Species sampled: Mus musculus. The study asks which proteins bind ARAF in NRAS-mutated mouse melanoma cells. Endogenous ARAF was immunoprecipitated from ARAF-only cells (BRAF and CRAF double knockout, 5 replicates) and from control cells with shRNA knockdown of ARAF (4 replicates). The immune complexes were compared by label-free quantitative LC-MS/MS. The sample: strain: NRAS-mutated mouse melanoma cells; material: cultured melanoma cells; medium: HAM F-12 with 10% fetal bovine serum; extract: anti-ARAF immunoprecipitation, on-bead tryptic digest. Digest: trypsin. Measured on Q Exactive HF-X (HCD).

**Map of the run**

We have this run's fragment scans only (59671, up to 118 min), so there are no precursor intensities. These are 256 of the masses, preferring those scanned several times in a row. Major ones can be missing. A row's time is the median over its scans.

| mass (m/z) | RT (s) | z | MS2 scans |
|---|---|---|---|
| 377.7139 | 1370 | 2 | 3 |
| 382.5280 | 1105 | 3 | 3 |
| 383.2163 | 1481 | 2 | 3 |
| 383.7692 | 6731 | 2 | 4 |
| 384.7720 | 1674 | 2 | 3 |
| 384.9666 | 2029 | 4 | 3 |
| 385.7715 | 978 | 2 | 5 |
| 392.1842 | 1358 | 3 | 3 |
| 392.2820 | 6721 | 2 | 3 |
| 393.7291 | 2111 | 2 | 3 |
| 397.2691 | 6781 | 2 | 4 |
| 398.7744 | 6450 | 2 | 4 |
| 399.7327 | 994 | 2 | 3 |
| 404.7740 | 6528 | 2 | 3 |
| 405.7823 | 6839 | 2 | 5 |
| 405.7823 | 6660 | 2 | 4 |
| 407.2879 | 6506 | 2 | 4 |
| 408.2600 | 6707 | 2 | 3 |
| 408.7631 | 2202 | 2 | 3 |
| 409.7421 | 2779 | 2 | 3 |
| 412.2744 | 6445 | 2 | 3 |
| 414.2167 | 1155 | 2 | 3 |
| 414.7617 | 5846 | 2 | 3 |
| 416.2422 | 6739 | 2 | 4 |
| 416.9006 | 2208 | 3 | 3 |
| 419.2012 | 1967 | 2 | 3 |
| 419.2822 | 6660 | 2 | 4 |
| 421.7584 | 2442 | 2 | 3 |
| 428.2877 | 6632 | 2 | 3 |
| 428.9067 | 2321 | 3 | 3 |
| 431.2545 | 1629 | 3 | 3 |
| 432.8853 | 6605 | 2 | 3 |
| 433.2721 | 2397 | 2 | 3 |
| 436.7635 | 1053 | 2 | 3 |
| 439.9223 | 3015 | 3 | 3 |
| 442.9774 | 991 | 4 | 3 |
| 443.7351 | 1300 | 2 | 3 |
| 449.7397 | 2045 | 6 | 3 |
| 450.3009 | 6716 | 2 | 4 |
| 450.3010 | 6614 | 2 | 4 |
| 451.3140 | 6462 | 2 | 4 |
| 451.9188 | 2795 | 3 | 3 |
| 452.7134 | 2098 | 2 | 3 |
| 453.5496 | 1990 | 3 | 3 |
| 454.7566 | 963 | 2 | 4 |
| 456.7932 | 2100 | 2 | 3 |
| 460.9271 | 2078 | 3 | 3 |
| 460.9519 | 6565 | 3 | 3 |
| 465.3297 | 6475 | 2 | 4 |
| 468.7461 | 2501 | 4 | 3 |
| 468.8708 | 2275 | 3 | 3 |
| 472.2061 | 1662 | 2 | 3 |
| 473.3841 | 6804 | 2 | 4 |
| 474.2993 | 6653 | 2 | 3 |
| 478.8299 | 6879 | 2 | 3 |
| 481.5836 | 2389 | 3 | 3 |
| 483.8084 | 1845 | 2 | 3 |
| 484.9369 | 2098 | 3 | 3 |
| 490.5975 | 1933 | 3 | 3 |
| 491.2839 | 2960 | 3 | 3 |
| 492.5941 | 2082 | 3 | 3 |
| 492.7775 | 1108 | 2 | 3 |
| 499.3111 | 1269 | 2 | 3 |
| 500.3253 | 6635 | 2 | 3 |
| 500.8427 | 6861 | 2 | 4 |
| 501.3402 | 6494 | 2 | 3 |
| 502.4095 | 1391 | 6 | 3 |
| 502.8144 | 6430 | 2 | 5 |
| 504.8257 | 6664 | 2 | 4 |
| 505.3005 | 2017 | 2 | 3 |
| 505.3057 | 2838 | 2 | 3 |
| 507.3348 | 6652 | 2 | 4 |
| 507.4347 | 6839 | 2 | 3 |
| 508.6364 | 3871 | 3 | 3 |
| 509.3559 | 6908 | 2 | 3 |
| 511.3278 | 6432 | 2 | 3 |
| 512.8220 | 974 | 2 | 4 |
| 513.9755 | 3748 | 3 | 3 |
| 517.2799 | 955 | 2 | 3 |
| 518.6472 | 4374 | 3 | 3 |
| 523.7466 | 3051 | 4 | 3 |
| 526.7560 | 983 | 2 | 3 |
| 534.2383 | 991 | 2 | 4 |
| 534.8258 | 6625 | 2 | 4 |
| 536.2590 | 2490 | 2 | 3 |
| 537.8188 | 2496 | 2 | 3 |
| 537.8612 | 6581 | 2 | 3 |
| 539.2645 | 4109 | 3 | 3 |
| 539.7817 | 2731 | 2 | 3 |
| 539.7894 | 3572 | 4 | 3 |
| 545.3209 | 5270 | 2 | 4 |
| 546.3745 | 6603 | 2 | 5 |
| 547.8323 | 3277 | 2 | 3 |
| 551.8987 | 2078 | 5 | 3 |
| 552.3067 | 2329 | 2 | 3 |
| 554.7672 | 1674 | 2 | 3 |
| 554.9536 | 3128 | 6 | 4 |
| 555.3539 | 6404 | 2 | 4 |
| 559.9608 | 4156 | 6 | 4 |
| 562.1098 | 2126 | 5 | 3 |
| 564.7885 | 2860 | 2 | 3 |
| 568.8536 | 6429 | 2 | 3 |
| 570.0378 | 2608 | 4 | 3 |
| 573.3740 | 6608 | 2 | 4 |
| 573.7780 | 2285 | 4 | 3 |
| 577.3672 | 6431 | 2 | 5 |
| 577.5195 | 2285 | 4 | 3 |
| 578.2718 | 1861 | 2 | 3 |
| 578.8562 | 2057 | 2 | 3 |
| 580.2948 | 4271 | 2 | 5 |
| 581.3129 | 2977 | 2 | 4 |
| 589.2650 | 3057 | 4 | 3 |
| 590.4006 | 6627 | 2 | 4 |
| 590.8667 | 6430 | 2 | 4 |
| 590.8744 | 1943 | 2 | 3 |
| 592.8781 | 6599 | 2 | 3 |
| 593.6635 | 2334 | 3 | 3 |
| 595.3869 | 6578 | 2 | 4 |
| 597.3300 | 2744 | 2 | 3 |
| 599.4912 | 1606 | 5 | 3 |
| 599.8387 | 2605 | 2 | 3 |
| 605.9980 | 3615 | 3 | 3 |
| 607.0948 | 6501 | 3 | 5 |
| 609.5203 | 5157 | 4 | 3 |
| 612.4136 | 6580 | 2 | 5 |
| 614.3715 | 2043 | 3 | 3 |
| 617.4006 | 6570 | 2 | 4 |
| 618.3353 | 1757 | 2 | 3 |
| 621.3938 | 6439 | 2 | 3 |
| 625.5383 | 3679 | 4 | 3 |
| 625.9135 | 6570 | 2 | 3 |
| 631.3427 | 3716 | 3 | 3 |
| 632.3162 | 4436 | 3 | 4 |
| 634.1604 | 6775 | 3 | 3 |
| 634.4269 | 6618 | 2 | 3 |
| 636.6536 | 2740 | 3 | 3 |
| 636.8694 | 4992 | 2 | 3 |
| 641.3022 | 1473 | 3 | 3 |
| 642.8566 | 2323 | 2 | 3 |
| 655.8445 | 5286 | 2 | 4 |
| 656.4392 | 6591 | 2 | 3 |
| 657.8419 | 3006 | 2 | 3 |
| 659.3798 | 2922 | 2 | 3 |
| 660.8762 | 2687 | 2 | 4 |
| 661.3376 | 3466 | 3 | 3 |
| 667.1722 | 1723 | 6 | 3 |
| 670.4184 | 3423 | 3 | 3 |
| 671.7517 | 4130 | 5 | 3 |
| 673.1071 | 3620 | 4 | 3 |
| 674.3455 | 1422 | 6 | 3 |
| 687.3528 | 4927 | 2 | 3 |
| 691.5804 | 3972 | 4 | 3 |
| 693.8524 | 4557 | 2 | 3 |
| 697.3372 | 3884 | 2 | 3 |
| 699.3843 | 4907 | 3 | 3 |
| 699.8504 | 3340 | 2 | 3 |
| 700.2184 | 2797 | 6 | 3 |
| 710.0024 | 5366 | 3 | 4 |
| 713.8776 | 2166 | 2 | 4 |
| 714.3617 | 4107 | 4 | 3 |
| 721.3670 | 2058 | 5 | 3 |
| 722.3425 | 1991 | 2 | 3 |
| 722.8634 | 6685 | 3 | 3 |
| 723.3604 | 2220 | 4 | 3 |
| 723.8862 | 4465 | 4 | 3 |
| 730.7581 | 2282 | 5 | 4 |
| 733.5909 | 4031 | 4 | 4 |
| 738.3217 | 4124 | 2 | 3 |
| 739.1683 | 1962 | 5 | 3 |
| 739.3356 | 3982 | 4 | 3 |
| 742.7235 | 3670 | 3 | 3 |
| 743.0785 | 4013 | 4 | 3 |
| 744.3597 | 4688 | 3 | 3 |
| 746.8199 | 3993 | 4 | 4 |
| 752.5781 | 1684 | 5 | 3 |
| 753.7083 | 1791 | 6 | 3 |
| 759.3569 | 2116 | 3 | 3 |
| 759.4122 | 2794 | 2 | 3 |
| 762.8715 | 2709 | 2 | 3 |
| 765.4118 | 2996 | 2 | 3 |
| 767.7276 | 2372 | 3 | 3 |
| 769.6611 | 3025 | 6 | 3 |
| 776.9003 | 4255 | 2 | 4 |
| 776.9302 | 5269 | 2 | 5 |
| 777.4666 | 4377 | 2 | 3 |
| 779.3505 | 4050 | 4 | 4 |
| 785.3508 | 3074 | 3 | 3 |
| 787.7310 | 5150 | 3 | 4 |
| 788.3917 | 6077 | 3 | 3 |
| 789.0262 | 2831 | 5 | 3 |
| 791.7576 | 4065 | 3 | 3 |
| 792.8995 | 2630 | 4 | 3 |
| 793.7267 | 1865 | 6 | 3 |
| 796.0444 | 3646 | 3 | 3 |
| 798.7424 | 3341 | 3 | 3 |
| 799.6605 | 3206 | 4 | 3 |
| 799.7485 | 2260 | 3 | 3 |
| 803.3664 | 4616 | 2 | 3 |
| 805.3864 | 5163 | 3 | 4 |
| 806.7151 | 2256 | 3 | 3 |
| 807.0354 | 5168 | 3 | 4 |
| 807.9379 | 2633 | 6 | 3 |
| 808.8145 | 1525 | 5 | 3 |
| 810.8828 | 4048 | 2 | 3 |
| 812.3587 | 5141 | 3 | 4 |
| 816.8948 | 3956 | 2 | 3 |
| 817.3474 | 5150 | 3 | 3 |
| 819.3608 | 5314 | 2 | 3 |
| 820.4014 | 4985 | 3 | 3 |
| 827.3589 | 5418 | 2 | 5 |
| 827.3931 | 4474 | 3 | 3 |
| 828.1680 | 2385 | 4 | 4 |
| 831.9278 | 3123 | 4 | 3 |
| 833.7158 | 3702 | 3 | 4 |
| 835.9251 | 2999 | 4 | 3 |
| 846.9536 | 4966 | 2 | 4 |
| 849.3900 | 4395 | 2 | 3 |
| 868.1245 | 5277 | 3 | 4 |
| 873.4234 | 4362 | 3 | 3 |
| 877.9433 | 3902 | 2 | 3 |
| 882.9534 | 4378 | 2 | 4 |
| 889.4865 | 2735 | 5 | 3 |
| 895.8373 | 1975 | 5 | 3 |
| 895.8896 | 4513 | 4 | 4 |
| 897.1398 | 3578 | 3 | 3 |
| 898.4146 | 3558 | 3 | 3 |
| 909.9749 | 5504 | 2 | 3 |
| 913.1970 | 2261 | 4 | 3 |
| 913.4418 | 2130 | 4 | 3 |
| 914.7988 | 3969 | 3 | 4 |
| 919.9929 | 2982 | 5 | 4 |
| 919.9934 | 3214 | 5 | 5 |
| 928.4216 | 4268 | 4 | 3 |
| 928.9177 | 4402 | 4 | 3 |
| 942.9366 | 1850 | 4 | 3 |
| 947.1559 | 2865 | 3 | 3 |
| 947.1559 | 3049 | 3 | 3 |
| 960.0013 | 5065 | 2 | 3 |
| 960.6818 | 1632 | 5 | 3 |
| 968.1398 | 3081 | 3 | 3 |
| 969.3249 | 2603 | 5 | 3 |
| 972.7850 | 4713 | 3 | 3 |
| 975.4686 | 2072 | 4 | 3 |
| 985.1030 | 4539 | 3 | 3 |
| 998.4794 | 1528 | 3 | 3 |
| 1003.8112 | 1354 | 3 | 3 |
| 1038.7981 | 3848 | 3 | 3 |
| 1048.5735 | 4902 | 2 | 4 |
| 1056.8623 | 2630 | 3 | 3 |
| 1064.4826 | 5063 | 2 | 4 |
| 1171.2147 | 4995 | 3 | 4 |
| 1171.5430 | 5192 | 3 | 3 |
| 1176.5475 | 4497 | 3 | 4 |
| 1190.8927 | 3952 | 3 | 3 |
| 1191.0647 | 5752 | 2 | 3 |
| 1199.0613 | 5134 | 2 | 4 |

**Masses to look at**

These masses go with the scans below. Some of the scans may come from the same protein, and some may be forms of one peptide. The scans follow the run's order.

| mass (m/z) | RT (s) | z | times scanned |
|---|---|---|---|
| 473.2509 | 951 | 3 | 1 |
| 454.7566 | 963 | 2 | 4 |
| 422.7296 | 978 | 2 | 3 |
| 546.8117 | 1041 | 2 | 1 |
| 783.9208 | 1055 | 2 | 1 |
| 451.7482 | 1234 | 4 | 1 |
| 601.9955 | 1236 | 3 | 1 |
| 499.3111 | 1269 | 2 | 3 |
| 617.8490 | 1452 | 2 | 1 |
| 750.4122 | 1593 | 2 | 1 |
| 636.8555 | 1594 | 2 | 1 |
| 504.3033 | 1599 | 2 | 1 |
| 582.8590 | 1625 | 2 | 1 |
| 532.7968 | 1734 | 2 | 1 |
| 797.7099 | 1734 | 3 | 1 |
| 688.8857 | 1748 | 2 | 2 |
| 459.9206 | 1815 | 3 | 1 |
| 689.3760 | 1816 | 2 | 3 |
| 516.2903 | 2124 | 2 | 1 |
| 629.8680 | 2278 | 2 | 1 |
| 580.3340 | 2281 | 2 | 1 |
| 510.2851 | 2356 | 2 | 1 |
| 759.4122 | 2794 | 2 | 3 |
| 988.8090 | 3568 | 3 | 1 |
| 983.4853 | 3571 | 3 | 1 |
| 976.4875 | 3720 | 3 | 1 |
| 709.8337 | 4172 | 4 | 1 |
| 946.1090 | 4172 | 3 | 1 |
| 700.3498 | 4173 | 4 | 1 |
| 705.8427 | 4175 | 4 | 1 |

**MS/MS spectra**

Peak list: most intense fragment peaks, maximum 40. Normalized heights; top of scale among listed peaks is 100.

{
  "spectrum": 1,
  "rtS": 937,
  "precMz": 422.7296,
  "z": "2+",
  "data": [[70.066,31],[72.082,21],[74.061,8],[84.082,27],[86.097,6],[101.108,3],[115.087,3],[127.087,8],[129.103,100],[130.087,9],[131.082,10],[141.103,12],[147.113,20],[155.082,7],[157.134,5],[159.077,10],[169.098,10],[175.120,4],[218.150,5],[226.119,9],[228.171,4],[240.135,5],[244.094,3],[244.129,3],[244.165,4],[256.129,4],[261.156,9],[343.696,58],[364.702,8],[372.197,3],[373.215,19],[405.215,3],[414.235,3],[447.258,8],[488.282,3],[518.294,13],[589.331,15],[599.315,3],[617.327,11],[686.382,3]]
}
Fragment assignments:
129.103 y1-H2O
343.696 y7^2
70.066 P immonium
84.082 K-NH3 immonium
147.113 y1
589.331 y6
518.294 y5
131.082 a2
159.077 b2
130.087 y1-NH3
226.119 internal-GPA
74.061 a1
447.258 y4
240.135 internal-PAA
218.150 y2
256.129 b3
244.129 internal-AAT
686.382 y7
101.108 K immonium
Rank 1: TGPAATQAK (almost certain)
Source protein: Treacle protein (Tcof1, O08784)

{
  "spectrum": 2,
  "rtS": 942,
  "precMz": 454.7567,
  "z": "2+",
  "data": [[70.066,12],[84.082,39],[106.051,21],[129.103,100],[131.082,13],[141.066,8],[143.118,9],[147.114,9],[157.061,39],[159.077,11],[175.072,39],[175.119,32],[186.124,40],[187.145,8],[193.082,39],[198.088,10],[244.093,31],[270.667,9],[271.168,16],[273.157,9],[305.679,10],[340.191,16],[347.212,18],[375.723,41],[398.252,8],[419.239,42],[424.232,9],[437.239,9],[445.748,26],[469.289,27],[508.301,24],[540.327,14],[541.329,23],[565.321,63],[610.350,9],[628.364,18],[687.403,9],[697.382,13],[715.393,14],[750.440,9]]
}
Fragment assignments:
565.321 y5
419.239 y8^2
375.723 y7^2
84.082 K-NH3 immonium
175.119 y1
445.748 parent-H2O^2
508.301 y4
347.212 y6^2
131.082 a2
70.066 P immonium
159.077 b2
198.088 b3-H2O
750.440 y7
273.157 internal-SGK
141.066 b2-H2O
Rank 1: ASGKGPHVR (almost certain)
Source protein: Treacle protein (Tcof1, O08784)

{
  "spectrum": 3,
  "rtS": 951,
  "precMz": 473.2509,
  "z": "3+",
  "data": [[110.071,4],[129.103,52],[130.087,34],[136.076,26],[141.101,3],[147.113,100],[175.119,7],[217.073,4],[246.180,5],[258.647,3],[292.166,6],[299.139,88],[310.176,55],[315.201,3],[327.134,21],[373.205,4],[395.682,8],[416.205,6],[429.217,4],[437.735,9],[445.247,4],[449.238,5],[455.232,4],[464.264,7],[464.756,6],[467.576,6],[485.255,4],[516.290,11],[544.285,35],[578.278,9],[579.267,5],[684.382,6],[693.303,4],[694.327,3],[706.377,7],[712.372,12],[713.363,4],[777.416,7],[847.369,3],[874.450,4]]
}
Fragment assignments:
147.113 y1
129.103 y1-H2O
544.285 b6
130.087 y1-NH3
712.372 b8
516.290 a6
437.735 y8^2
578.278 y5
706.377 y6
777.416 y7
684.382 a8
467.576 parent-NH3^3
449.238 y4
455.232 b5-H2O
874.450 y8
485.255 b10^2
429.217 y8-NH3^2
Rank 1: ARGTSAPAKESSQK (highly likely)
Source protein: Treacle protein (Tcof1, O08784)

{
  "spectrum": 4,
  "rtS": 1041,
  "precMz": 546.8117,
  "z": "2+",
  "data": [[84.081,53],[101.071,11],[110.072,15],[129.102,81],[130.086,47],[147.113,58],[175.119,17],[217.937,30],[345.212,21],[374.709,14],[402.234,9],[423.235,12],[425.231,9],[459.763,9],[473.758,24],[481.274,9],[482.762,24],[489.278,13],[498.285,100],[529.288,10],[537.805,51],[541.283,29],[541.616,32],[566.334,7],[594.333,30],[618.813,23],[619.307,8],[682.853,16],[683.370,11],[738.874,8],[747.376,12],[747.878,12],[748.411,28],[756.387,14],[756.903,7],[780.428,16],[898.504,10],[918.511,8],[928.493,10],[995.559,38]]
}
Fragment assignments:
498.285 y10^2
129.102 y1-H2O
147.113 y1
84.081 K-NH3 immonium
537.805 parent-H2O^2
130.086 y1-NH3
995.559 y10
594.333 b6
748.411 b8
473.758 b10^2
345.212 y3
374.709 b8^2
489.278 y10-H2O^2
423.235 b9^2
928.493 b10-H2O
898.504 y9
402.234 y4
481.274 y5-H2O
Rank 1: PPARTAPGPTK (almost certain)
Source protein: Treacle protein (Tcof1, O08784)

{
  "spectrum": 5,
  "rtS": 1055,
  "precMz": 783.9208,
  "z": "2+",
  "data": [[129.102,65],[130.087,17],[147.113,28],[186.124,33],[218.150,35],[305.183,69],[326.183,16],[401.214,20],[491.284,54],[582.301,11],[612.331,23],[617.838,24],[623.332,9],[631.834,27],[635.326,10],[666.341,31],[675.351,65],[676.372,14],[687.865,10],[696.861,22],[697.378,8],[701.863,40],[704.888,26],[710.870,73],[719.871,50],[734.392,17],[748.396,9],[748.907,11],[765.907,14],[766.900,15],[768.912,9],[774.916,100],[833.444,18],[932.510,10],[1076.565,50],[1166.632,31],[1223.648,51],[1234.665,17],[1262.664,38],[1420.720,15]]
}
Against scan 2, the neutral mass is about 658.33 Da heavier. Moved by the same mass, divided by the ion's charge: scan 2's y1 to 833.444 (y8 here), y4 to 1166.632 (y11 here), y5 to 1223.648 (y12 here), y6^2 to 676.372 (y13^2 here), y7^2 to 704.888 (y14^2 here).
Fragment assignments:
774.916 parent-H2O^2
710.870 b15^2
305.183 y3
675.351 b14^2
129.102 y1-H2O
491.284 y5
1223.648 y12
1076.565 b11
701.863 b15-H2O^2
1262.664 b13
218.150 y2
186.124 internal-GK
1166.632 y11
666.341 b14-H2O^2
147.113 y1
631.834 b13^2
704.888 y14^2
612.331 y12^2
401.214 b5
833.444 y8
130.087 y1-NH3
734.392 b8
1234.665 a13
326.183 b4-H2O
1420.720 b15
676.372 y13^2
582.301 b12^2
932.510 y9
635.326 b7
748.396 y15^2
Rank 1: ASGKGPHVRADSVSAK (almost certain)
Source protein: Treacle protein (Tcof1, O08784)

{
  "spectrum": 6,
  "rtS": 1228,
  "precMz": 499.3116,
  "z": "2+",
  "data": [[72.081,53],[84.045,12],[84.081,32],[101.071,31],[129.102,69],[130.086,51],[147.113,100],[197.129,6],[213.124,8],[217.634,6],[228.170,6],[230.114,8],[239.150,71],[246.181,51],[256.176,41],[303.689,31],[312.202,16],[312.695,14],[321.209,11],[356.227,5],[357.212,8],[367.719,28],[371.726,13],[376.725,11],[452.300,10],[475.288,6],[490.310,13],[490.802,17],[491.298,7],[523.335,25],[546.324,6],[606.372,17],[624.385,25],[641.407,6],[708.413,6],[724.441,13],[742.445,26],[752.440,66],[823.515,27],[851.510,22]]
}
Fragment assignments:
147.113 y1
239.150 b2-NH3
129.102 y1-H2O
752.440 b7
72.081 V immonium
246.181 y2
130.086 y1-NH3
256.176 b2
84.081 K-NH3 immonium
101.071 Q immonium
303.689 b6-H2O^2
367.719 b7-H2O^2
823.515 a8
742.445 y7
624.385 b6
523.335 b5
851.510 b8
490.802 parent-NH3^2
606.372 b6-H2O
312.695 b6^2
490.310 parent-H2O^2
724.441 y7-H2O
371.726 y7^2
84.045 Q-NH3 immonium
376.725 b7^2
452.300 b4
357.212 y3-NH3
230.114 internal-TQ
228.170 y2-H2O
475.288 y4
197.129 internal-PV
546.324 y5
356.227 y3-H2O
Rank 1: VRPVATQVK (almost certain)
Source protein: Treacle protein (Tcof1, O08784)

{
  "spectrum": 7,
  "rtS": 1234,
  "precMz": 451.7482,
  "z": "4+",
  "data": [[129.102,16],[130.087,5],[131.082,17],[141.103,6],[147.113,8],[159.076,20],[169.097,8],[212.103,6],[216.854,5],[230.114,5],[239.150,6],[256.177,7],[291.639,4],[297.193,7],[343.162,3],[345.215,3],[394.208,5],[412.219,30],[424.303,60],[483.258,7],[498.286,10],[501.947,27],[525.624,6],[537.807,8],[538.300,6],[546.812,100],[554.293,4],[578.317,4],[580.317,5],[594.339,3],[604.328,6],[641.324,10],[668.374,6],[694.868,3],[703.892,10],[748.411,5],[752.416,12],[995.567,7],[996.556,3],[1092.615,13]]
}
Against scan 4, this peptide measures about 711.35 Da heavier. Recurring here: scan 4's y1, y3, y10 and y10^2.
Fragment assignments:
546.812 y11^2
412.219 b13^3
501.947 y15^3
159.076 b2
131.082 a2
129.102 y1-H2O
1092.615 y11
752.416 y15^2
703.892 y14^2
498.286 y10^2
147.113 y1
169.097 internal-AP
537.807 y11-H2O^2
297.193 internal-PAK
995.567 y10
668.374 y13^2
538.300 y11-NH3^2
525.624 y16^3
212.103 b3-H2O
141.103 internal-AP-CO
604.328 y12^2
130.087 y1-NH3
230.114 b3
578.317 y18^3
345.215 y3
594.339 internal-PPARTA
Rank 1: ASAAPAKDPPARTAPGPTK (almost certain)
Source protein: Treacle protein (Tcof1, O08784)

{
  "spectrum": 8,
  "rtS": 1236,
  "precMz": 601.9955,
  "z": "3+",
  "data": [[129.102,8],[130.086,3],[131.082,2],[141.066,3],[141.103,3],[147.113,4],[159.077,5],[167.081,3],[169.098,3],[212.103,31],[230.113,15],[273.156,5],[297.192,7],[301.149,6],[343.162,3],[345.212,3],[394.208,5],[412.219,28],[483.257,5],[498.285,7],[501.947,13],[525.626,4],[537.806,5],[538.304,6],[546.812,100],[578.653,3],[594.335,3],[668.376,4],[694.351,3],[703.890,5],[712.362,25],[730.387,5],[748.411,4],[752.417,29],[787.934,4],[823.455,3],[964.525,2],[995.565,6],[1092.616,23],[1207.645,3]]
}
Same neutral mass as scan 7, in a different charge state and at about the same time. Recurring here: that scan's y10, y10^2, y11, y11^2, y13^2, y14^2, y15^2 and y16^3.
Fragment assignments:
546.812 y11^2
212.103 b3-H2O
752.417 y15^2
412.219 internal-PAKD
712.362 b8
1092.616 y11
230.113 b3
129.102 y1-H2O
297.192 internal-PAK
498.285 y10^2
538.304 y11-NH3^2
301.149 b4
995.565 y10
730.387 b16^2
703.890 y14^2
273.156 a4
537.806 y11-H2O^2
159.077 b2
787.934 y16^2
668.376 y13^2
147.113 y1
525.626 y16^3
694.351 b8-H2O
594.335 internal-PPARTA
169.098 internal-AP
823.455 y17^2
1207.645 y12
130.086 y1-NH3
345.212 y3
141.103 internal-AP-CO
141.066 b2-H2O
131.082 a2
Rank 1: ASAAPAKDPPARTAPGPTK (almost certain)
Source protein: Treacle protein (Tcof1, O08784)

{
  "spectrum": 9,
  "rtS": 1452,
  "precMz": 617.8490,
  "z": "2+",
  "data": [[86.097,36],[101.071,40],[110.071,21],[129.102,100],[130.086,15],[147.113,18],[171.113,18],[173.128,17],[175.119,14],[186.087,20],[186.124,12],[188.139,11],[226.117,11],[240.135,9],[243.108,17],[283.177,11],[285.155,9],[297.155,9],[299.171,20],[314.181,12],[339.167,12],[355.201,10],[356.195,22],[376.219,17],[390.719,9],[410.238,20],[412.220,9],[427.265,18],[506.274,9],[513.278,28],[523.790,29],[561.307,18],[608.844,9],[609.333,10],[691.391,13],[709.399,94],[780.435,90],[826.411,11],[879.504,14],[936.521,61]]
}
Fragment assignments:
129.102 y1-H2O
709.399 y6
780.435 y7
936.521 y9
101.071 Q immonium
86.097 L/I immonium
523.790 y10-H2O^2
513.278 y4
356.195 b4
110.071 H immonium
186.087 internal-GQ
299.171 b3
147.113 y1
171.113 b2
561.307 y11^2
243.108 internal-GQG
376.219 y3
130.086 y1-NH3
879.504 y8
691.391 y6-H2O
339.167 b4-NH3
355.201 y6^2
609.333 parent-NH3^2
285.155 internal-QGV
608.844 parent-H2O^2
390.719 y7^2
Rank 1: LGQGVAPVHTQK (almost certain)
Source protein: Treacle protein (Tcof1, O08784)

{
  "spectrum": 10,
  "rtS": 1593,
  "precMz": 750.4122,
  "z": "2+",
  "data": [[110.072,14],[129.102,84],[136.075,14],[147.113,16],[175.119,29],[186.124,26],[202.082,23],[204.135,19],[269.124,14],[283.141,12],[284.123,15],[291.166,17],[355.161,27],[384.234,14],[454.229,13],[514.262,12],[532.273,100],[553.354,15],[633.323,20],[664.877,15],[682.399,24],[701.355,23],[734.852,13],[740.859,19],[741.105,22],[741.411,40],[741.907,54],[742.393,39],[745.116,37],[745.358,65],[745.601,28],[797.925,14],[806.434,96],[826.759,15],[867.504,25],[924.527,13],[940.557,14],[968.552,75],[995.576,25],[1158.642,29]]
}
Fragment assignments:
532.273 y6
129.102 y1-H2O
968.552 b9
741.907 parent-H2O^2 isotope
741.411 parent-H2O^2
186.124 y2-H2O
867.504 b8
633.323 y7
204.135 y2
291.166 y3
147.113 y1
384.234 b3
940.557 a9
514.262 y6-H2O
Rank 1: QVRPVSTVTPGSSGK (highly likely)
Source protein: Treacle protein (Tcof1, O08784)

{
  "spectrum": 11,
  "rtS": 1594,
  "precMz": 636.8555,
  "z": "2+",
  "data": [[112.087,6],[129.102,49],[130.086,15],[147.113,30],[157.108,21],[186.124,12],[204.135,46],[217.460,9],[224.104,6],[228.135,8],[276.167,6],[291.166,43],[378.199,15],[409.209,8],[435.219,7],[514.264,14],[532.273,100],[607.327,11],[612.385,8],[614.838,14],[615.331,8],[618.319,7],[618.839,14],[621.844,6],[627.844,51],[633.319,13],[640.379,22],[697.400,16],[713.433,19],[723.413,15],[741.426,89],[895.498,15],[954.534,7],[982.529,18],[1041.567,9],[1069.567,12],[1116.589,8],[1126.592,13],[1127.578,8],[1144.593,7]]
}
Compared with scan 10, the neutral mass is about 227.11 Da lighter. Recurring here: scan 10's y1, y2, y3, y6 and y7. Shifted by that mass: that scan's b8 to 640.379 (b6 here), b9 to 741.426 (b7 here).
Fragment assignments:
532.273 y6
741.426 b7
627.844 parent-H2O^2
129.102 y1-H2O
204.135 y2
291.166 y3
147.113 y1
640.379 b6
713.433 a7
982.529 b10
723.413 b7-H2O
130.086 y1-NH3
895.498 b9
378.199 y4
514.264 y6-H2O
633.319 y7
1126.592 b12
186.124 y2-H2O
1069.567 b11
1041.567 a11
1116.589 y12
612.385 a6
954.534 a10
435.219 y5
112.087 R-NH3 immonium
Rank 1: RPVSTVTPGSSGK (highly likely)
Source protein: Treacle protein (Tcof1, O08784)

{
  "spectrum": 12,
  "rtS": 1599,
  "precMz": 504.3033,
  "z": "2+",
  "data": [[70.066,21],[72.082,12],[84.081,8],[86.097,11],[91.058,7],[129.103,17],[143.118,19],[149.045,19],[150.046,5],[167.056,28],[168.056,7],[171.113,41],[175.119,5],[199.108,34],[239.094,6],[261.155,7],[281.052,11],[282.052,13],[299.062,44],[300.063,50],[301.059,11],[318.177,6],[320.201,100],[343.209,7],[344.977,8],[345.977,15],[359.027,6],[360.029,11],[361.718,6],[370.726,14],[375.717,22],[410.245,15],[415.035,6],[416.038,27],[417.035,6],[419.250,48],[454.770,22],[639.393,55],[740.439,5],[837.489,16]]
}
Fragment assignments:
320.201 y6^2
639.393 y6
419.250 y8^2
171.113 b2
199.108 internal-PT
454.770 y9^2
70.066 P immonium
143.118 a2
837.489 y8
410.245 y8-H2O^2
370.726 y7^2
72.082 V immonium
84.081 K-NH3 immonium
343.209 y3
361.718 y7-H2O^2
175.119 y1
740.439 y7
Rank 1: VAPTPAKPAR (almost certain)
Source protein: Treacle protein (Tcof1, O08784)

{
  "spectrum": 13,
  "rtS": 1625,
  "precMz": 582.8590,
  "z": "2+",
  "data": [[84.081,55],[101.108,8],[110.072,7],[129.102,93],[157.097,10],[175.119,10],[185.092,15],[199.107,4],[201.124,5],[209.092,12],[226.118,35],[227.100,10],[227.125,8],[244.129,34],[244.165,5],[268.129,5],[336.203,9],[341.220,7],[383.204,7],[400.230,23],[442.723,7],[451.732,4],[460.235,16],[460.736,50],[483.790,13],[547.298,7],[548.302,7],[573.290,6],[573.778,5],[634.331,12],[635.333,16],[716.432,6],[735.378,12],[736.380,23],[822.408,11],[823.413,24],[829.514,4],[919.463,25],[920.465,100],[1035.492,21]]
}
Fragment assignments:
129.102 y1-H2O
84.081 K-NH3 immonium
483.790 y9^2
336.203 b3
101.108 K immonium
110.072 H immonium
716.432 y7
244.165 y2
829.514 y8
Rank 1: VVHLLSGKSPK (highly likely)
Source protein: Treacle protein (Tcof1, O08784)

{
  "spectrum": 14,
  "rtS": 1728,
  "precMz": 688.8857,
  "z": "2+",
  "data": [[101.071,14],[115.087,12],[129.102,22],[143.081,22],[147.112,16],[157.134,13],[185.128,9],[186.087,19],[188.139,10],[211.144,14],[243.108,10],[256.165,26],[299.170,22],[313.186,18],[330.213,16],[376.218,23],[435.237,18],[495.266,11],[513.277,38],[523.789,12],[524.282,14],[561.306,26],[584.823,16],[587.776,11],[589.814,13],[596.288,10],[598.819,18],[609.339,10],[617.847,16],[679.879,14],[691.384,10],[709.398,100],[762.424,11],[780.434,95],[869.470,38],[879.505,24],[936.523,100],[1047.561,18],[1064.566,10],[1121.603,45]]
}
Against scan 9, the neutral mass is about 142.07 Da heavier. The peaks in common include that scan's y1, y3, y4, y6, y7, y8, y9 and y11^2. Shifted by that mass: scan 9's b2 to 313.186 (b4 here).
Fragment assignments:
709.398 y6
936.523 y9
780.434 y7
1121.603 y11
513.277 y4
561.306 y11^2
256.165 b3
879.505 y8
376.218 y3
143.081 b2
299.170 internal-LGQ
129.102 y1-H2O
186.087 internal-GQ
435.237 internal-PVHT
313.186 b4
1047.561 y10-NH3
147.112 y1
617.847 y12^2
524.282 y10-NH3^2
679.879 parent-H2O^2
101.071 Q immonium
157.134 internal-AL-CO
115.087 a2
523.789 y10-H2O^2
762.424 y7-H2O
495.266 y4-H2O
609.339 y12-NH3^2
243.108 internal-GQG
691.384 y6-H2O
185.128 internal-AL
Rank 1: AALGQGVAPVHTQK (almost certain)
Source protein: Treacle protein (Tcof1, O08784)

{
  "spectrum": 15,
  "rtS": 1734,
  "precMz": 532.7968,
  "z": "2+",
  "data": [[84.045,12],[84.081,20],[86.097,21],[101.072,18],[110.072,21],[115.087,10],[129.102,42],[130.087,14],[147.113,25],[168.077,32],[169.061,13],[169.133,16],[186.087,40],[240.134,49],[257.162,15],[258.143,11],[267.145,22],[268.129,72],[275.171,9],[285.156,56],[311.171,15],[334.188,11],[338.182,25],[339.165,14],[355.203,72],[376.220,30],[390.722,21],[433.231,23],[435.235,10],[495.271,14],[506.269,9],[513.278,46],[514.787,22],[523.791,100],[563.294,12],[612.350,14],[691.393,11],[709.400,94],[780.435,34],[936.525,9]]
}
Against scan 9, this peptide measures about 170.10 Da lighter. Recurring here: that scan's y1, y3, y4, y6, y6^2, y7, y7^2 and y9. Moved by the same mass: that scan's b4 to 186.087 (b2 here).
Fragment assignments:
523.791 parent-H2O^2
709.400 y6
268.129 b3-NH3
355.203 y6^2
285.156 b3
513.278 y4
129.102 y1-H2O
186.087 b2
780.435 y7
168.077 b2-H2O
376.220 y3
147.113 y1
338.182 b4-H2O
267.145 b3-H2O
110.072 H immonium
390.722 y7^2
84.081 K-NH3 immonium
101.072 a1
257.162 a3
130.087 y1-NH3
339.165 b4-NH3
612.350 y5
495.271 y4-H2O
169.061 b2-NH3
84.045 Q-NH3 immonium
563.294 internal-PVHTQ
334.188 internal-PVH
258.143 y2-NH3
691.393 y6-H2O
435.235 b5-H2O
936.525 y9
275.171 y2
Rank 1: QGVAPVHTQK (almost certain)
Source protein: Treacle protein (Tcof1, O08784)

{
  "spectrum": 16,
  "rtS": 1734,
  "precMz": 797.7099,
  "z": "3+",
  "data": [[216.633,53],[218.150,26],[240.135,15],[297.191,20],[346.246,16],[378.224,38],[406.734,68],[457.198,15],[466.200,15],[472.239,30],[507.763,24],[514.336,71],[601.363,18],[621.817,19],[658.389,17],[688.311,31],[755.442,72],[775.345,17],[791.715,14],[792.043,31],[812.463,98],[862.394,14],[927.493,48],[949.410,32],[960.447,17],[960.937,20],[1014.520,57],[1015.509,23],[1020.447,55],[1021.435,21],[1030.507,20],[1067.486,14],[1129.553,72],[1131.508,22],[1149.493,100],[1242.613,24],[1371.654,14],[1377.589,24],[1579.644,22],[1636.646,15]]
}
Fragment assignments:
1149.493 b11
812.463 y9
755.442 y8
1129.553 y12
514.336 y5
406.734 y9^2
1014.520 y11
1020.447 b10
927.493 y10
378.224 y8^2
949.410 b9
792.043 parent-NH3^3
688.311 b6
472.239 b4
218.150 y2
1242.613 y13
507.763 y11^2
1377.589 b13
1579.644 b15
297.191 internal-PAK
621.817 y13^2
601.363 y6
658.389 y7
775.345 b7
960.447 y20^2
346.246 y3
466.200 b9-H2O^2
240.135 b2-H2O
1371.654 y14
1067.486 y22^2
791.715 parent-H2O^3
Rank 1: KEDVSESSSAELDSDGPGSPAKAK (almost certain)
Source protein: Treacle protein (Tcof1, O08784)

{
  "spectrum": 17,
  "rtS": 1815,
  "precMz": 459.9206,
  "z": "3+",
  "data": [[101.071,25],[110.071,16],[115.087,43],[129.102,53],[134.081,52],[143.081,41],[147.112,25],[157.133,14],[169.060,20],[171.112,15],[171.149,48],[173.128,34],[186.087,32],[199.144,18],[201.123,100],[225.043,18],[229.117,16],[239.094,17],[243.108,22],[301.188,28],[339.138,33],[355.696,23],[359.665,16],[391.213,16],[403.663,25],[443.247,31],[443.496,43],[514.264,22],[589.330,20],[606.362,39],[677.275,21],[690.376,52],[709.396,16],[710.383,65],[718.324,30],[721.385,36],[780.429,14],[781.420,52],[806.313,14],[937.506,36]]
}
Against scan 14, the neutral mass is about 0.98 Da heavier. Shared peaks include scan 14's b2 and y1. Shifted by that mass: that scan's y4 to 514.264, y6 to 710.383, y7 to 781.420, y9 to 937.506.
Fragment assignments:
710.383 y6
129.102 y1-H2O
781.420 y7
115.087 a2
143.081 b2
937.506 y9
101.071 Q immonium
147.112 y1
355.696 y6^2
514.264 y4
243.108 internal-GQG
110.071 H immonium
391.213 y7^2
Rank 1: AALGQGVAPVHTQ(deam)K (highly likely)
Source protein: Treacle protein (Tcof1, O08784)

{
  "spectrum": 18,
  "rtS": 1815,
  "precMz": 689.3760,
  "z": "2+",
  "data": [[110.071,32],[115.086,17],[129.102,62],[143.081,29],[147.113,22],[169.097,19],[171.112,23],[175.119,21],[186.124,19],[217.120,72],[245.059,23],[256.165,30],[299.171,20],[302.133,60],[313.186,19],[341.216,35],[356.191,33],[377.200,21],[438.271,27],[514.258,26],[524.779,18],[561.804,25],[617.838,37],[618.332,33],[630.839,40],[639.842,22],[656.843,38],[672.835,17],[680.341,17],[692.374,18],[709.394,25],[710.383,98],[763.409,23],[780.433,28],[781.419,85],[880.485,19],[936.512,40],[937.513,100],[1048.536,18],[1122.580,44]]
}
The same neutral mass as scan 17, at another charge and at about the same time. Shared peaks include scan 17's b2, y1, y4, y6, y7 and y9.
Fragment assignments:
937.513 y9
710.383 y6
781.419 y7
129.102 y1-H2O
1122.580 y11
356.191 internal-LGQG
618.332 y12^2
110.071 H immonium
256.165 b3
143.081 b2
514.258 y4
561.804 y11^2
171.112 internal-LG
763.409 y7-H2O
147.113 y1
377.200 y3
299.171 internal-LGQ
880.485 y8
313.186 b4
169.097 internal-AP
524.779 y10-NH3^2
692.374 y6-H2O
1048.536 y10-NH3
115.086 a2
Rank 1: AALGQGVAPVHTQ(deam)K (almost certain)
Source protein: Treacle protein (Tcof1, O08784)

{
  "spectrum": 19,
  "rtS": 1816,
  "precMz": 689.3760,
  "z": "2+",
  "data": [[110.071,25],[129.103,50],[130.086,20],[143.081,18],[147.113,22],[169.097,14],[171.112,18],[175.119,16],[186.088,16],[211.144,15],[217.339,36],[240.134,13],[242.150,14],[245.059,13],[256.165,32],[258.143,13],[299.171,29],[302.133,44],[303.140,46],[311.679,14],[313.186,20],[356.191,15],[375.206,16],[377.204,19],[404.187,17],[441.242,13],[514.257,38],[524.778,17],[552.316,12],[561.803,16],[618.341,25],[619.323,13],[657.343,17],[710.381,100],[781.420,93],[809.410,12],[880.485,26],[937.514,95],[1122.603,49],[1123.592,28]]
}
Same precursor as scan 18 and at about the same time. Recurring here: that scan's y4, y6, y7, y8, y9, y11, y11^2 and y12^2.
Fragment assignments:
710.381 y6
937.514 y9
781.420 y7
129.103 y1-H2O
1122.603 y11
514.257 y4
256.165 b3
299.171 internal-LGQ
880.485 y8
110.071 H immonium
618.341 y12^2
147.113 y1
130.086 y1-NH3
313.186 b4
377.204 y3
143.081 b2
171.112 internal-LG
524.778 y10-NH3^2
561.803 y11^2
186.088 internal-GQ
356.191 internal-LGQG
242.150 internal-ALG
169.097 internal-AP
258.143 y2-H2O
441.242 b5
Rank 1: AALGQGVAPVHTQ(deam)K (almost certain)
Source protein: Treacle protein (Tcof1, O08784)

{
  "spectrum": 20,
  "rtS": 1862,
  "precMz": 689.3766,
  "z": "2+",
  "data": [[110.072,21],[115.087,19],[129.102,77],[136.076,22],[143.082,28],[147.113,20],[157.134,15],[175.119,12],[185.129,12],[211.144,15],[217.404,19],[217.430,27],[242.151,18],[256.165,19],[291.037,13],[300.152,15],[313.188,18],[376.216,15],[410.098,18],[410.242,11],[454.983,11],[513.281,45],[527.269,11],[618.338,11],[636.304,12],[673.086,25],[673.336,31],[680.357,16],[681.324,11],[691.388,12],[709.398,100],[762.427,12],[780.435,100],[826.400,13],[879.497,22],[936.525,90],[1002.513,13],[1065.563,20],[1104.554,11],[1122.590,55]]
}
The same precursor as scan 18. A modification may sit on another residue here, which would move the fragments between the two sites. Shared peaks include scan 18's b2, b3, b4, y1, y11 and y12^2.
Fragment assignments:
780.435 y7
709.398 y6
936.525 y9
129.102 y1-H2O
1122.590 y11
513.281 y4
143.082 b2
879.497 y8
110.072 H immonium
147.113 y1
1065.563 y10
256.165 b3
115.087 a2
313.188 b4
242.151 internal-ALG
157.134 internal-AL-CO
376.216 y3
691.388 y6-H2O
762.427 y7-H2O
185.129 internal-AL
618.338 y12^2
Rank 1: AALGQ(deam)GVAPVHTQK (almost certain)
Source protein: Treacle protein (Tcof1, O08784)

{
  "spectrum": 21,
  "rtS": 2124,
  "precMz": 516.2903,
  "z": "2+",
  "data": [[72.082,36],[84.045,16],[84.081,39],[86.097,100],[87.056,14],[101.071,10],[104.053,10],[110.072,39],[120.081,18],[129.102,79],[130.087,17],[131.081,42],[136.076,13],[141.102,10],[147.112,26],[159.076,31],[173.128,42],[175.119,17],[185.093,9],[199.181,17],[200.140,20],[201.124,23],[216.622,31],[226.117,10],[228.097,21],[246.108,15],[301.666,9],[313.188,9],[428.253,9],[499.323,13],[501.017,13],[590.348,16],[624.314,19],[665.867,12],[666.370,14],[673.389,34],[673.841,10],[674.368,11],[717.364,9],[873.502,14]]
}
Fragment assignments:
86.097 L/I immonium
129.102 y1-H2O
131.081 a2
84.081 K-NH3 immonium
673.389 y7
159.076 b2
147.112 y1
201.124 y2-NH3
228.097 b3-H2O
200.140 y2-H2O
130.087 y1-NH3
246.108 b3
873.502 y9
499.323 y5
428.253 y9-H2O^2
Rank 1: SASLSSPALAK (almost certain)
Source protein: Treacle protein (Tcof1, O08784)

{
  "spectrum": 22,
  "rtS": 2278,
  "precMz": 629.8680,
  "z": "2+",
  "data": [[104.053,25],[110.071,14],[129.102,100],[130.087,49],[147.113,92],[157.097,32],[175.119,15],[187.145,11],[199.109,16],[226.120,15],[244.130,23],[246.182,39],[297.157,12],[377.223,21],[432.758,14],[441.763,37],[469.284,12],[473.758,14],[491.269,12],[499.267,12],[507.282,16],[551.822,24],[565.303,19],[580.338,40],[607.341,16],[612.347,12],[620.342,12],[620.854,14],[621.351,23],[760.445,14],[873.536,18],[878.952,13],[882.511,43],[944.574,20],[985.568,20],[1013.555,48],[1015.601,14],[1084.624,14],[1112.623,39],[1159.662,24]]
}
Fragment assignments:
129.102 a2
147.113 y1
130.087 y1-NH3
1013.555 b10
882.511 b9
580.338 y11^2
246.182 y2
1112.623 b11
441.763 b9^2
157.097 b2
104.053 M immonium
551.822 y10^2
1159.662 y11
244.130 b3
621.351 parent-NH3^2
377.223 y3
944.574 y8
985.568 a10
873.536 y7
507.282 b10^2
226.120 b3-H2O
432.758 b9-H2O^2
760.445 y6
1015.601 y9
1084.624 y10-H2O
297.157 b4-H2O
Rank 1: VGSAALRVQMVK (almost certain)
Source protein: Treacle protein (Tcof1, O08784)

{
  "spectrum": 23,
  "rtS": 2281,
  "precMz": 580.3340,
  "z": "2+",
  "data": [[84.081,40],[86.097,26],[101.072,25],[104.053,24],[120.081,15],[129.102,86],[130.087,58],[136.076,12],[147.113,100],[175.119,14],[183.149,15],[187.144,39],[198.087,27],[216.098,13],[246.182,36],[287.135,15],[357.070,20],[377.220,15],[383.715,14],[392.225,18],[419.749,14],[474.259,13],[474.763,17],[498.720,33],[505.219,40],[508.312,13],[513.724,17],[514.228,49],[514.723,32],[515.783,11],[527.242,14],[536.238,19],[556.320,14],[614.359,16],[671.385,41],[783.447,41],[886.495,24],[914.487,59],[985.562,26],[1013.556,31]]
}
Compared with scan 22, the neutral mass is about 99.07 Da lighter. The peaks in common include scan 22's y1, y2 and y3. Shifted by that mass, divided by the ion's charge: scan 22's b9 to 783.447 (b8 here), b9^2 to 392.225 (b8^2 here), b10 to 914.487 (b9 here), b11 to 1013.556 (b10 here).
Fragment assignments:
147.113 y1
129.102 y1-H2O
914.487 b9
130.087 y1-NH3
783.447 b8
84.081 K-NH3 immonium
246.182 y2
1013.556 b10
198.087 b3-H2O
985.562 a10
86.097 L/I immonium
101.072 Q immonium
886.495 a9
104.053 M immonium
392.225 b8^2
377.220 y3
287.135 b4
383.715 b8-NH3^2
556.320 b6
216.098 b3
508.312 y9^2
Rank 1: GSAALRVQMVK (almost certain)
Source protein: Treacle protein (Tcof1, O08784)

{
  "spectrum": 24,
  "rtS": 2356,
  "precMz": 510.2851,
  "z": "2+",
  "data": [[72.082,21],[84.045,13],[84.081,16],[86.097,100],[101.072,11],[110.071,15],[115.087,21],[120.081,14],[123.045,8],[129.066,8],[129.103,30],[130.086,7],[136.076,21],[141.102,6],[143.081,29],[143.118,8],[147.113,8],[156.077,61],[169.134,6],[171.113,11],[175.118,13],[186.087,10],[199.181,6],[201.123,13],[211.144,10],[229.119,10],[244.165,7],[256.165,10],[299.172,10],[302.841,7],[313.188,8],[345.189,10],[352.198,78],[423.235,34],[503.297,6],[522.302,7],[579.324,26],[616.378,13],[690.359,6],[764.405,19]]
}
Compared with scan 14, the neutral mass is about 357.20 Da lighter. Shared peaks include scan 14's b2, b3 and b4. Shifted by that mass: scan 14's y4 to 156.077 (y1 here), y6 to 352.198 (y3 here), y7 to 423.235 (y4 here), y8 to 522.302 (y5 here), y9 to 579.324 (y6 here).
Fragment assignments:
86.097 L/I immonium
352.198 y3
156.077 y1
423.235 y4
143.081 b2
579.324 y6
72.082 V immonium
115.087 a2
764.405 y8
110.071 H immonium
84.045 Q-NH3 immonium
101.072 Q immonium
171.113 internal-LG
299.172 internal-LGQ
256.165 b3
186.087 internal-GQ
143.118 internal-LG-CO
313.188 b4
522.302 y5
690.359 y7-NH3
Rank 1: AALGQGVAPVH (almost certain)
Source protein: Treacle protein (Tcof1, O08784)

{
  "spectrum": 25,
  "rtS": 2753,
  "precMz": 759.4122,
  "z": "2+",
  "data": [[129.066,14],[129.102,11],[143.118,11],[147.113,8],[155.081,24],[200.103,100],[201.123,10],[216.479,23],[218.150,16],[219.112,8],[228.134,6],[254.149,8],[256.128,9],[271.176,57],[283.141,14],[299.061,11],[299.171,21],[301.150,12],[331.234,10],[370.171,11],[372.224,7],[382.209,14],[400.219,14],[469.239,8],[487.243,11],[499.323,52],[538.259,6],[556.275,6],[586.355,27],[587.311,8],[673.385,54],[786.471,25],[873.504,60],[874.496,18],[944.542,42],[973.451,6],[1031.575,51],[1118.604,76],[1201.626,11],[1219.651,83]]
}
Against scan 21, the neutral mass is about 486.24 Da heavier. Recurring here: that scan's y1, y5, y7 and y9.
Fragment assignments:
200.103 b3
1219.651 y13
1118.604 y12
873.504 y9
271.176 a4
673.385 y7
499.323 y5
1031.575 y11
944.542 y10
586.355 y6
786.471 y8
299.171 b4
218.150 y2
382.209 b5-H2O
400.219 b5
129.066 b2
129.102 y1-H2O
331.234 y3
201.123 y2-NH3
256.128 internal-SPA
469.239 b6-H2O
147.113 y1
372.224 a5
556.275 b7-H2O
228.134 internal-GAV
Rank 1: AGAVTSSASLSSPALAK (almost certain)
Source protein: Treacle protein (Tcof1, O08784)

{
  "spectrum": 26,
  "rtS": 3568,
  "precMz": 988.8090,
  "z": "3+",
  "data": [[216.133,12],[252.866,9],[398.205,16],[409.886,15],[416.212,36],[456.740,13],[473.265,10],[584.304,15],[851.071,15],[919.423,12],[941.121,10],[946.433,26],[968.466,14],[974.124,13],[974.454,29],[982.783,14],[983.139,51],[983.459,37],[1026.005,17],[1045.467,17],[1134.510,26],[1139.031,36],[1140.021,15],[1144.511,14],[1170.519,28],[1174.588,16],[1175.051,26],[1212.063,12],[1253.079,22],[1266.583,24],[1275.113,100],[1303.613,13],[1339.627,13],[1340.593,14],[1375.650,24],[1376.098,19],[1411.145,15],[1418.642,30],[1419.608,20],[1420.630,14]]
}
Fragment assignments: none
Rank 1: no reliable match

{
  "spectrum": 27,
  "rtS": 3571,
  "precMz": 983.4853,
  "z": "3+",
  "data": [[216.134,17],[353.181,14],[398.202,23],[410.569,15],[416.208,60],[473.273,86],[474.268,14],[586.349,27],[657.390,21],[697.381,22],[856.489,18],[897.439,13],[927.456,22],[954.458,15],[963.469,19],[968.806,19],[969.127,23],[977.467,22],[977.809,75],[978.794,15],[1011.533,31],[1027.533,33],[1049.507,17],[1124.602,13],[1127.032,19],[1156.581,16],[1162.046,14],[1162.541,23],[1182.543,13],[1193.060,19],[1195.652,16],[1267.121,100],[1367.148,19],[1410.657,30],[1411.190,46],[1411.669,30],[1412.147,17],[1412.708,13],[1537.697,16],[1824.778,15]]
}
Fragment assignments:
1267.121 b25^2
473.273 y5
977.809 parent-NH3^3
416.208 b4
1027.533 y11
1011.533 b10
1410.657 y28^2
586.349 y6
398.202 b4-H2O
1162.541 y23^2 isotope
977.467 parent-H2O^3
697.381 b7
657.390 y7
1367.148 y27^2
856.489 y9
216.134 b2
1195.652 b12
1156.581 y12
1537.697 y15
1824.778 y18
1162.046 y23^2
1124.602 b11
Rank 1: KSAEPLANTVLASETEEEGNAQALGPTAK, carrying a sodium ion in place of a proton (+21.982 Da) at an undetermined site (highly likely)
Source protein: Treacle protein (Tcof1, O08784)

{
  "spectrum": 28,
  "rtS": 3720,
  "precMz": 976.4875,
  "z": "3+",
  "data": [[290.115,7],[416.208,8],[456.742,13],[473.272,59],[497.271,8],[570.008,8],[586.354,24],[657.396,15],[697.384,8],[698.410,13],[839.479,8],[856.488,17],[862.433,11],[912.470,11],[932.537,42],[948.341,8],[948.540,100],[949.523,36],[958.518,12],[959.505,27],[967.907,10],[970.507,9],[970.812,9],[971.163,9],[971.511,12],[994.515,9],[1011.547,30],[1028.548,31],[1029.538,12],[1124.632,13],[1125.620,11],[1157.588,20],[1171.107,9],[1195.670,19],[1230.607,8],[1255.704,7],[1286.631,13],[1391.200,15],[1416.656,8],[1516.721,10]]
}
Compared with scan 27, this peptide measures about 20.99 Da lighter. The peaks in common include that scan's b4, b7, b10, b12, y5, y6, y7 and y9. Shifted by that mass: that scan's y15 to 1516.721.
Fragment assignments:
473.272 y5
1028.548 y11
1011.547 b10
586.354 y6
1157.588 y12
1195.670 b12
856.488 y9
657.396 y7
1391.200 b28^2
456.742 b9^2
1124.632 b11
1286.631 y13
971.511 y10
912.470 b9
1516.721 y15
970.812 parent-NH3^3
994.515 b10-NH3
497.271 b10-H2O^2
697.384 b7
416.208 b4
839.479 y9-NH3
Rank 1: KSAEPLANTVLASETEEEGN(deam)AQALGPTAK (almost certain)
Source protein: Treacle protein (Tcof1, O08784)

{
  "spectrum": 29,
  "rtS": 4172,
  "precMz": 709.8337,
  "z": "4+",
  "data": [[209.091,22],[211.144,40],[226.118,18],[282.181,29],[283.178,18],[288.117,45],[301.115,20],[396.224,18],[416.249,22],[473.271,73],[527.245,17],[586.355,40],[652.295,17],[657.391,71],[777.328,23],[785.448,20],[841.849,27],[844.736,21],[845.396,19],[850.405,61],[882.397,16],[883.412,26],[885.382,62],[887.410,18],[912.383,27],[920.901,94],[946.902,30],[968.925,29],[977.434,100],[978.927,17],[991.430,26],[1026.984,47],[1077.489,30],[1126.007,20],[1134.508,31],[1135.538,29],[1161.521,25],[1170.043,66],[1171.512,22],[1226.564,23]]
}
Compared with scan 28, this peptide measures about 91.13 Da lighter. Recurring here: scan 28's y5, y6 and y7.
Fragment assignments:
977.434 y19^2
920.901 y18^2
473.271 y5
657.391 y7
1170.043 y23^2
885.382 y17^2
1026.984 y20^2
288.117 b3
586.355 y6
211.144 internal-PL
1134.508 y22^2
1077.489 y21^2
968.925 y19-NH3^2
282.181 internal-PLA
841.849 y16^2
912.383 y18-NH3^2
1161.521 y23-NH3^2
777.328 y15^2
1226.564 y24^2
416.249 y4
301.115 internal-EGN
1126.007 y22-NH3^2
785.448 y8
396.224 internal-PLAN
Rank 1: SAEPLANTVLASETEEEGNAQALGPTAK and a calcium ion in place of two protons (+37.947 Da), position not fixed by the fragments (highly likely)
Source protein: Treacle protein (Tcof1, O08784)

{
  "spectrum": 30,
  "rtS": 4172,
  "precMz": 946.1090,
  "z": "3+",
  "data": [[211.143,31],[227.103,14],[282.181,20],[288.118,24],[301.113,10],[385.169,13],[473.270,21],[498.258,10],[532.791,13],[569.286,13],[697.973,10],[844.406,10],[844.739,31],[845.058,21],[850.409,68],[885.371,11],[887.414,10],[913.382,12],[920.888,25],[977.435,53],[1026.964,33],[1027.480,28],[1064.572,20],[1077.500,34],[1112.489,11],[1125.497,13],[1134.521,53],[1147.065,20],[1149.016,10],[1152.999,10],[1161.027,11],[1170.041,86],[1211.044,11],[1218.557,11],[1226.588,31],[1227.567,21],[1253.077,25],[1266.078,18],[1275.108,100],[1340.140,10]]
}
Fragment assignments:
1275.108 y25^2
1170.041 y23^2
850.409 y25^3
977.435 y19^2
1134.521 y22^2
1077.500 y21^2
1026.964 y20^2
211.143 internal-PL
1226.588 y24^2
920.888 y18^2
288.118 b3
473.270 y5
282.181 internal-PLA
1266.078 y25-H2O^2
227.103 internal-EP
385.169 b4
1125.497 y22-H2O^2
569.286 b6
1161.027 y23-H2O^2
885.371 y17^2
301.113 internal-EGN
498.258 b5
Rank 1: SAEPLANTVLASETEEEGNAQALGPTAK with a calcium ion in place of two protons (+37.947 Da) (unlocalised) (about even)
Source protein: Treacle protein (Tcof1, O08784), if the peptide is right

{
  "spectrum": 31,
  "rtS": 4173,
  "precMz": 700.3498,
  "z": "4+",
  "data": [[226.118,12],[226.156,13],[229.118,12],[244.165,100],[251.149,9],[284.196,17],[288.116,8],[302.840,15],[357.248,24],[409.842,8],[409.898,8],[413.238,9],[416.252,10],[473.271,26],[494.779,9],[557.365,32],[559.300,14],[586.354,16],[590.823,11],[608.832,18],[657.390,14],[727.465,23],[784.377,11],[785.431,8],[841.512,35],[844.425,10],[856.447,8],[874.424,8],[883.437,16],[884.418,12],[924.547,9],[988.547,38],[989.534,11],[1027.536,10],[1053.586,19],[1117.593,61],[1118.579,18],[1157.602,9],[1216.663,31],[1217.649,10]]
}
Compared with scan 29, this peptide measures about 37.94 Da lighter. Shared peaks include scan 29's b3, y4, y5, y6 and y7.
Fragment assignments:
473.271 y5
883.437 b9
586.354 y6
657.390 y7
784.377 b8
1027.536 y11
416.252 y4
288.116 b3
Rank 1: SAEPLANTVLASETEEEGNAQALGPTAK (highly likely)
Source protein: Treacle protein (Tcof1, O08784)

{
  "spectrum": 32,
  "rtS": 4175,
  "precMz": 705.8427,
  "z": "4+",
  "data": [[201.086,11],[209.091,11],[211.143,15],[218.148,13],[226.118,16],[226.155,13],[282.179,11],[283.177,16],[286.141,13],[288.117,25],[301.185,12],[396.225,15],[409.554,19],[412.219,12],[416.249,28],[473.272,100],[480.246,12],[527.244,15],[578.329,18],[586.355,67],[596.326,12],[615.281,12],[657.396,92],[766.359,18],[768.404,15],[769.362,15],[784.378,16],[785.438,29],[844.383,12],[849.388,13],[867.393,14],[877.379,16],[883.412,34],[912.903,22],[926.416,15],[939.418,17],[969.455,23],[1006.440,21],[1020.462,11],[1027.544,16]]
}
Fragment assignments:
473.272 y5
657.396 y7
586.355 y6
785.438 y8
416.249 y4
288.117 b3
969.455 y19^2
912.903 y18^2
766.359 b8-H2O
784.378 b8
877.379 y17^2
1027.544 y11
768.404 y8-NH3
769.362 y15^2
211.143 internal-PL
218.148 y2
301.185 y3-H2O
480.246 b5-H2O
282.179 internal-PLA
201.086 internal-AE
Rank 1: SAEPLANTVLASETEEEGNAQALGPTAK with a sodium ion in place of a proton (+21.982 Da); the site is not settled (about even)
Source protein: Treacle protein (Tcof1, O08784), if the peptide is right

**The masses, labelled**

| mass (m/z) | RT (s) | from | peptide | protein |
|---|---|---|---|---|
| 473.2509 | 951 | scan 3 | ARGTSAPAKESSQK | Tcof1 |
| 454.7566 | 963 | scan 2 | ASGKGPHVR | Tcof1 |
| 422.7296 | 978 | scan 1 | TGPAATQAK | Tcof1 |
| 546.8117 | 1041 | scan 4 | PPARTAPGPTK | Tcof1 |
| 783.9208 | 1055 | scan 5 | ASGKGPHVRADSVSAK | Tcof1 |
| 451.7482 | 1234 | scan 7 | ASAAPAKDPPARTAPGPTK | Tcof1 |
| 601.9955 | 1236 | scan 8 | ASAAPAKDPPARTAPGPTK | Tcof1 |
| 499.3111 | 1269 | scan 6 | VRPVATQVK | Tcof1 |
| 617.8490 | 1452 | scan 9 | LGQGVAPVHTQK | Tcof1 |
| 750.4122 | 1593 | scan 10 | QVRPVSTVTPGSSGK | Tcof1 |
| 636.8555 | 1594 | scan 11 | RPVSTVTPGSSGK | Tcof1 |
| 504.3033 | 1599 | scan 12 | VAPTPAKPAR | Tcof1 |
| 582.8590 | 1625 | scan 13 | VVHLLSGKSPK | Tcof1 |
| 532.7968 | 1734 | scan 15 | QGVAPVHTQK | Tcof1 |
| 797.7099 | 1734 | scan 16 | KEDVSESSSAELDSDGPGSPAKAK | Tcof1 |
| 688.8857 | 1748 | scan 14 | AALGQGVAPVHTQK | Tcof1 |
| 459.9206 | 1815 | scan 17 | AALGQGVAPVHTQ(deam)K | Tcof1 |
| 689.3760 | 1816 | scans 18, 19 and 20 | AALGQ(deam)GVAPVHTQK | Tcof1 |
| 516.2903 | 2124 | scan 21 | SASLSSPALAK | Tcof1 |
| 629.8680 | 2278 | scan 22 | VGSAALRVQMVK | Tcof1 |
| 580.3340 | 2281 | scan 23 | GSAALRVQMVK | Tcof1 |
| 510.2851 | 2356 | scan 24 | AALGQGVAPVH | Tcof1 |
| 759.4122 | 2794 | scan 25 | AGAVTSSASLSSPALAK | Tcof1 |
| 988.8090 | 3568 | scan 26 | not assigned | - |
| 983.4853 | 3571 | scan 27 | KSAEPLANTVLASETEEEGNAQALGPTAK + a sodium ion in place of a proton (+21.982 Da) (site open) | Tcof1 |
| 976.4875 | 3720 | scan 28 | KSAEPLANTVLASETEEEGN(deam)AQALGPTAK | Tcof1 |
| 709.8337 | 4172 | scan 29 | SAEPLANTVLASETEEEGNAQALGPTAK with a calcium ion in place of two protons (+37.947 Da); the site is not settled | Tcof1 |
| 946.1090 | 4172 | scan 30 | SAEPLANTVLASETEEEGNAQALGPTAK, carrying a calcium ion in place of two protons (+37.947 Da) at an undetermined site (only a guess) | Tcof1, if the peptide is right |
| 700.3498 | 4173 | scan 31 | SAEPLANTVLASETEEEGNAQALGPTAK | Tcof1 |
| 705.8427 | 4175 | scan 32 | SAEPLANTVLASETEEEGNAQALGPTAK with a sodium ion in place of a proton (+21.982 Da) (unlocalised) (only a guess) | Tcof1, if the peptide is right |

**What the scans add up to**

- Scans 1, 2, 3, 4, 5, 6, 7, 8, 9, 10, 11, 12, 13, 14, 15, 16, 17, 18, 19, 20, 21, 22, 23, 24, 25, 27, 28, 29 and 31: 22 peptides of Treacle protein (Tcof1, O08784). These scans cover residues 146-185, 223-241, 245-254, 298-313, 328-336, 376-389, 445-459, 469-504, 513-521, 582-598 and 636-649 of its 1320 residues. Scans 30 and 32 may belong here too.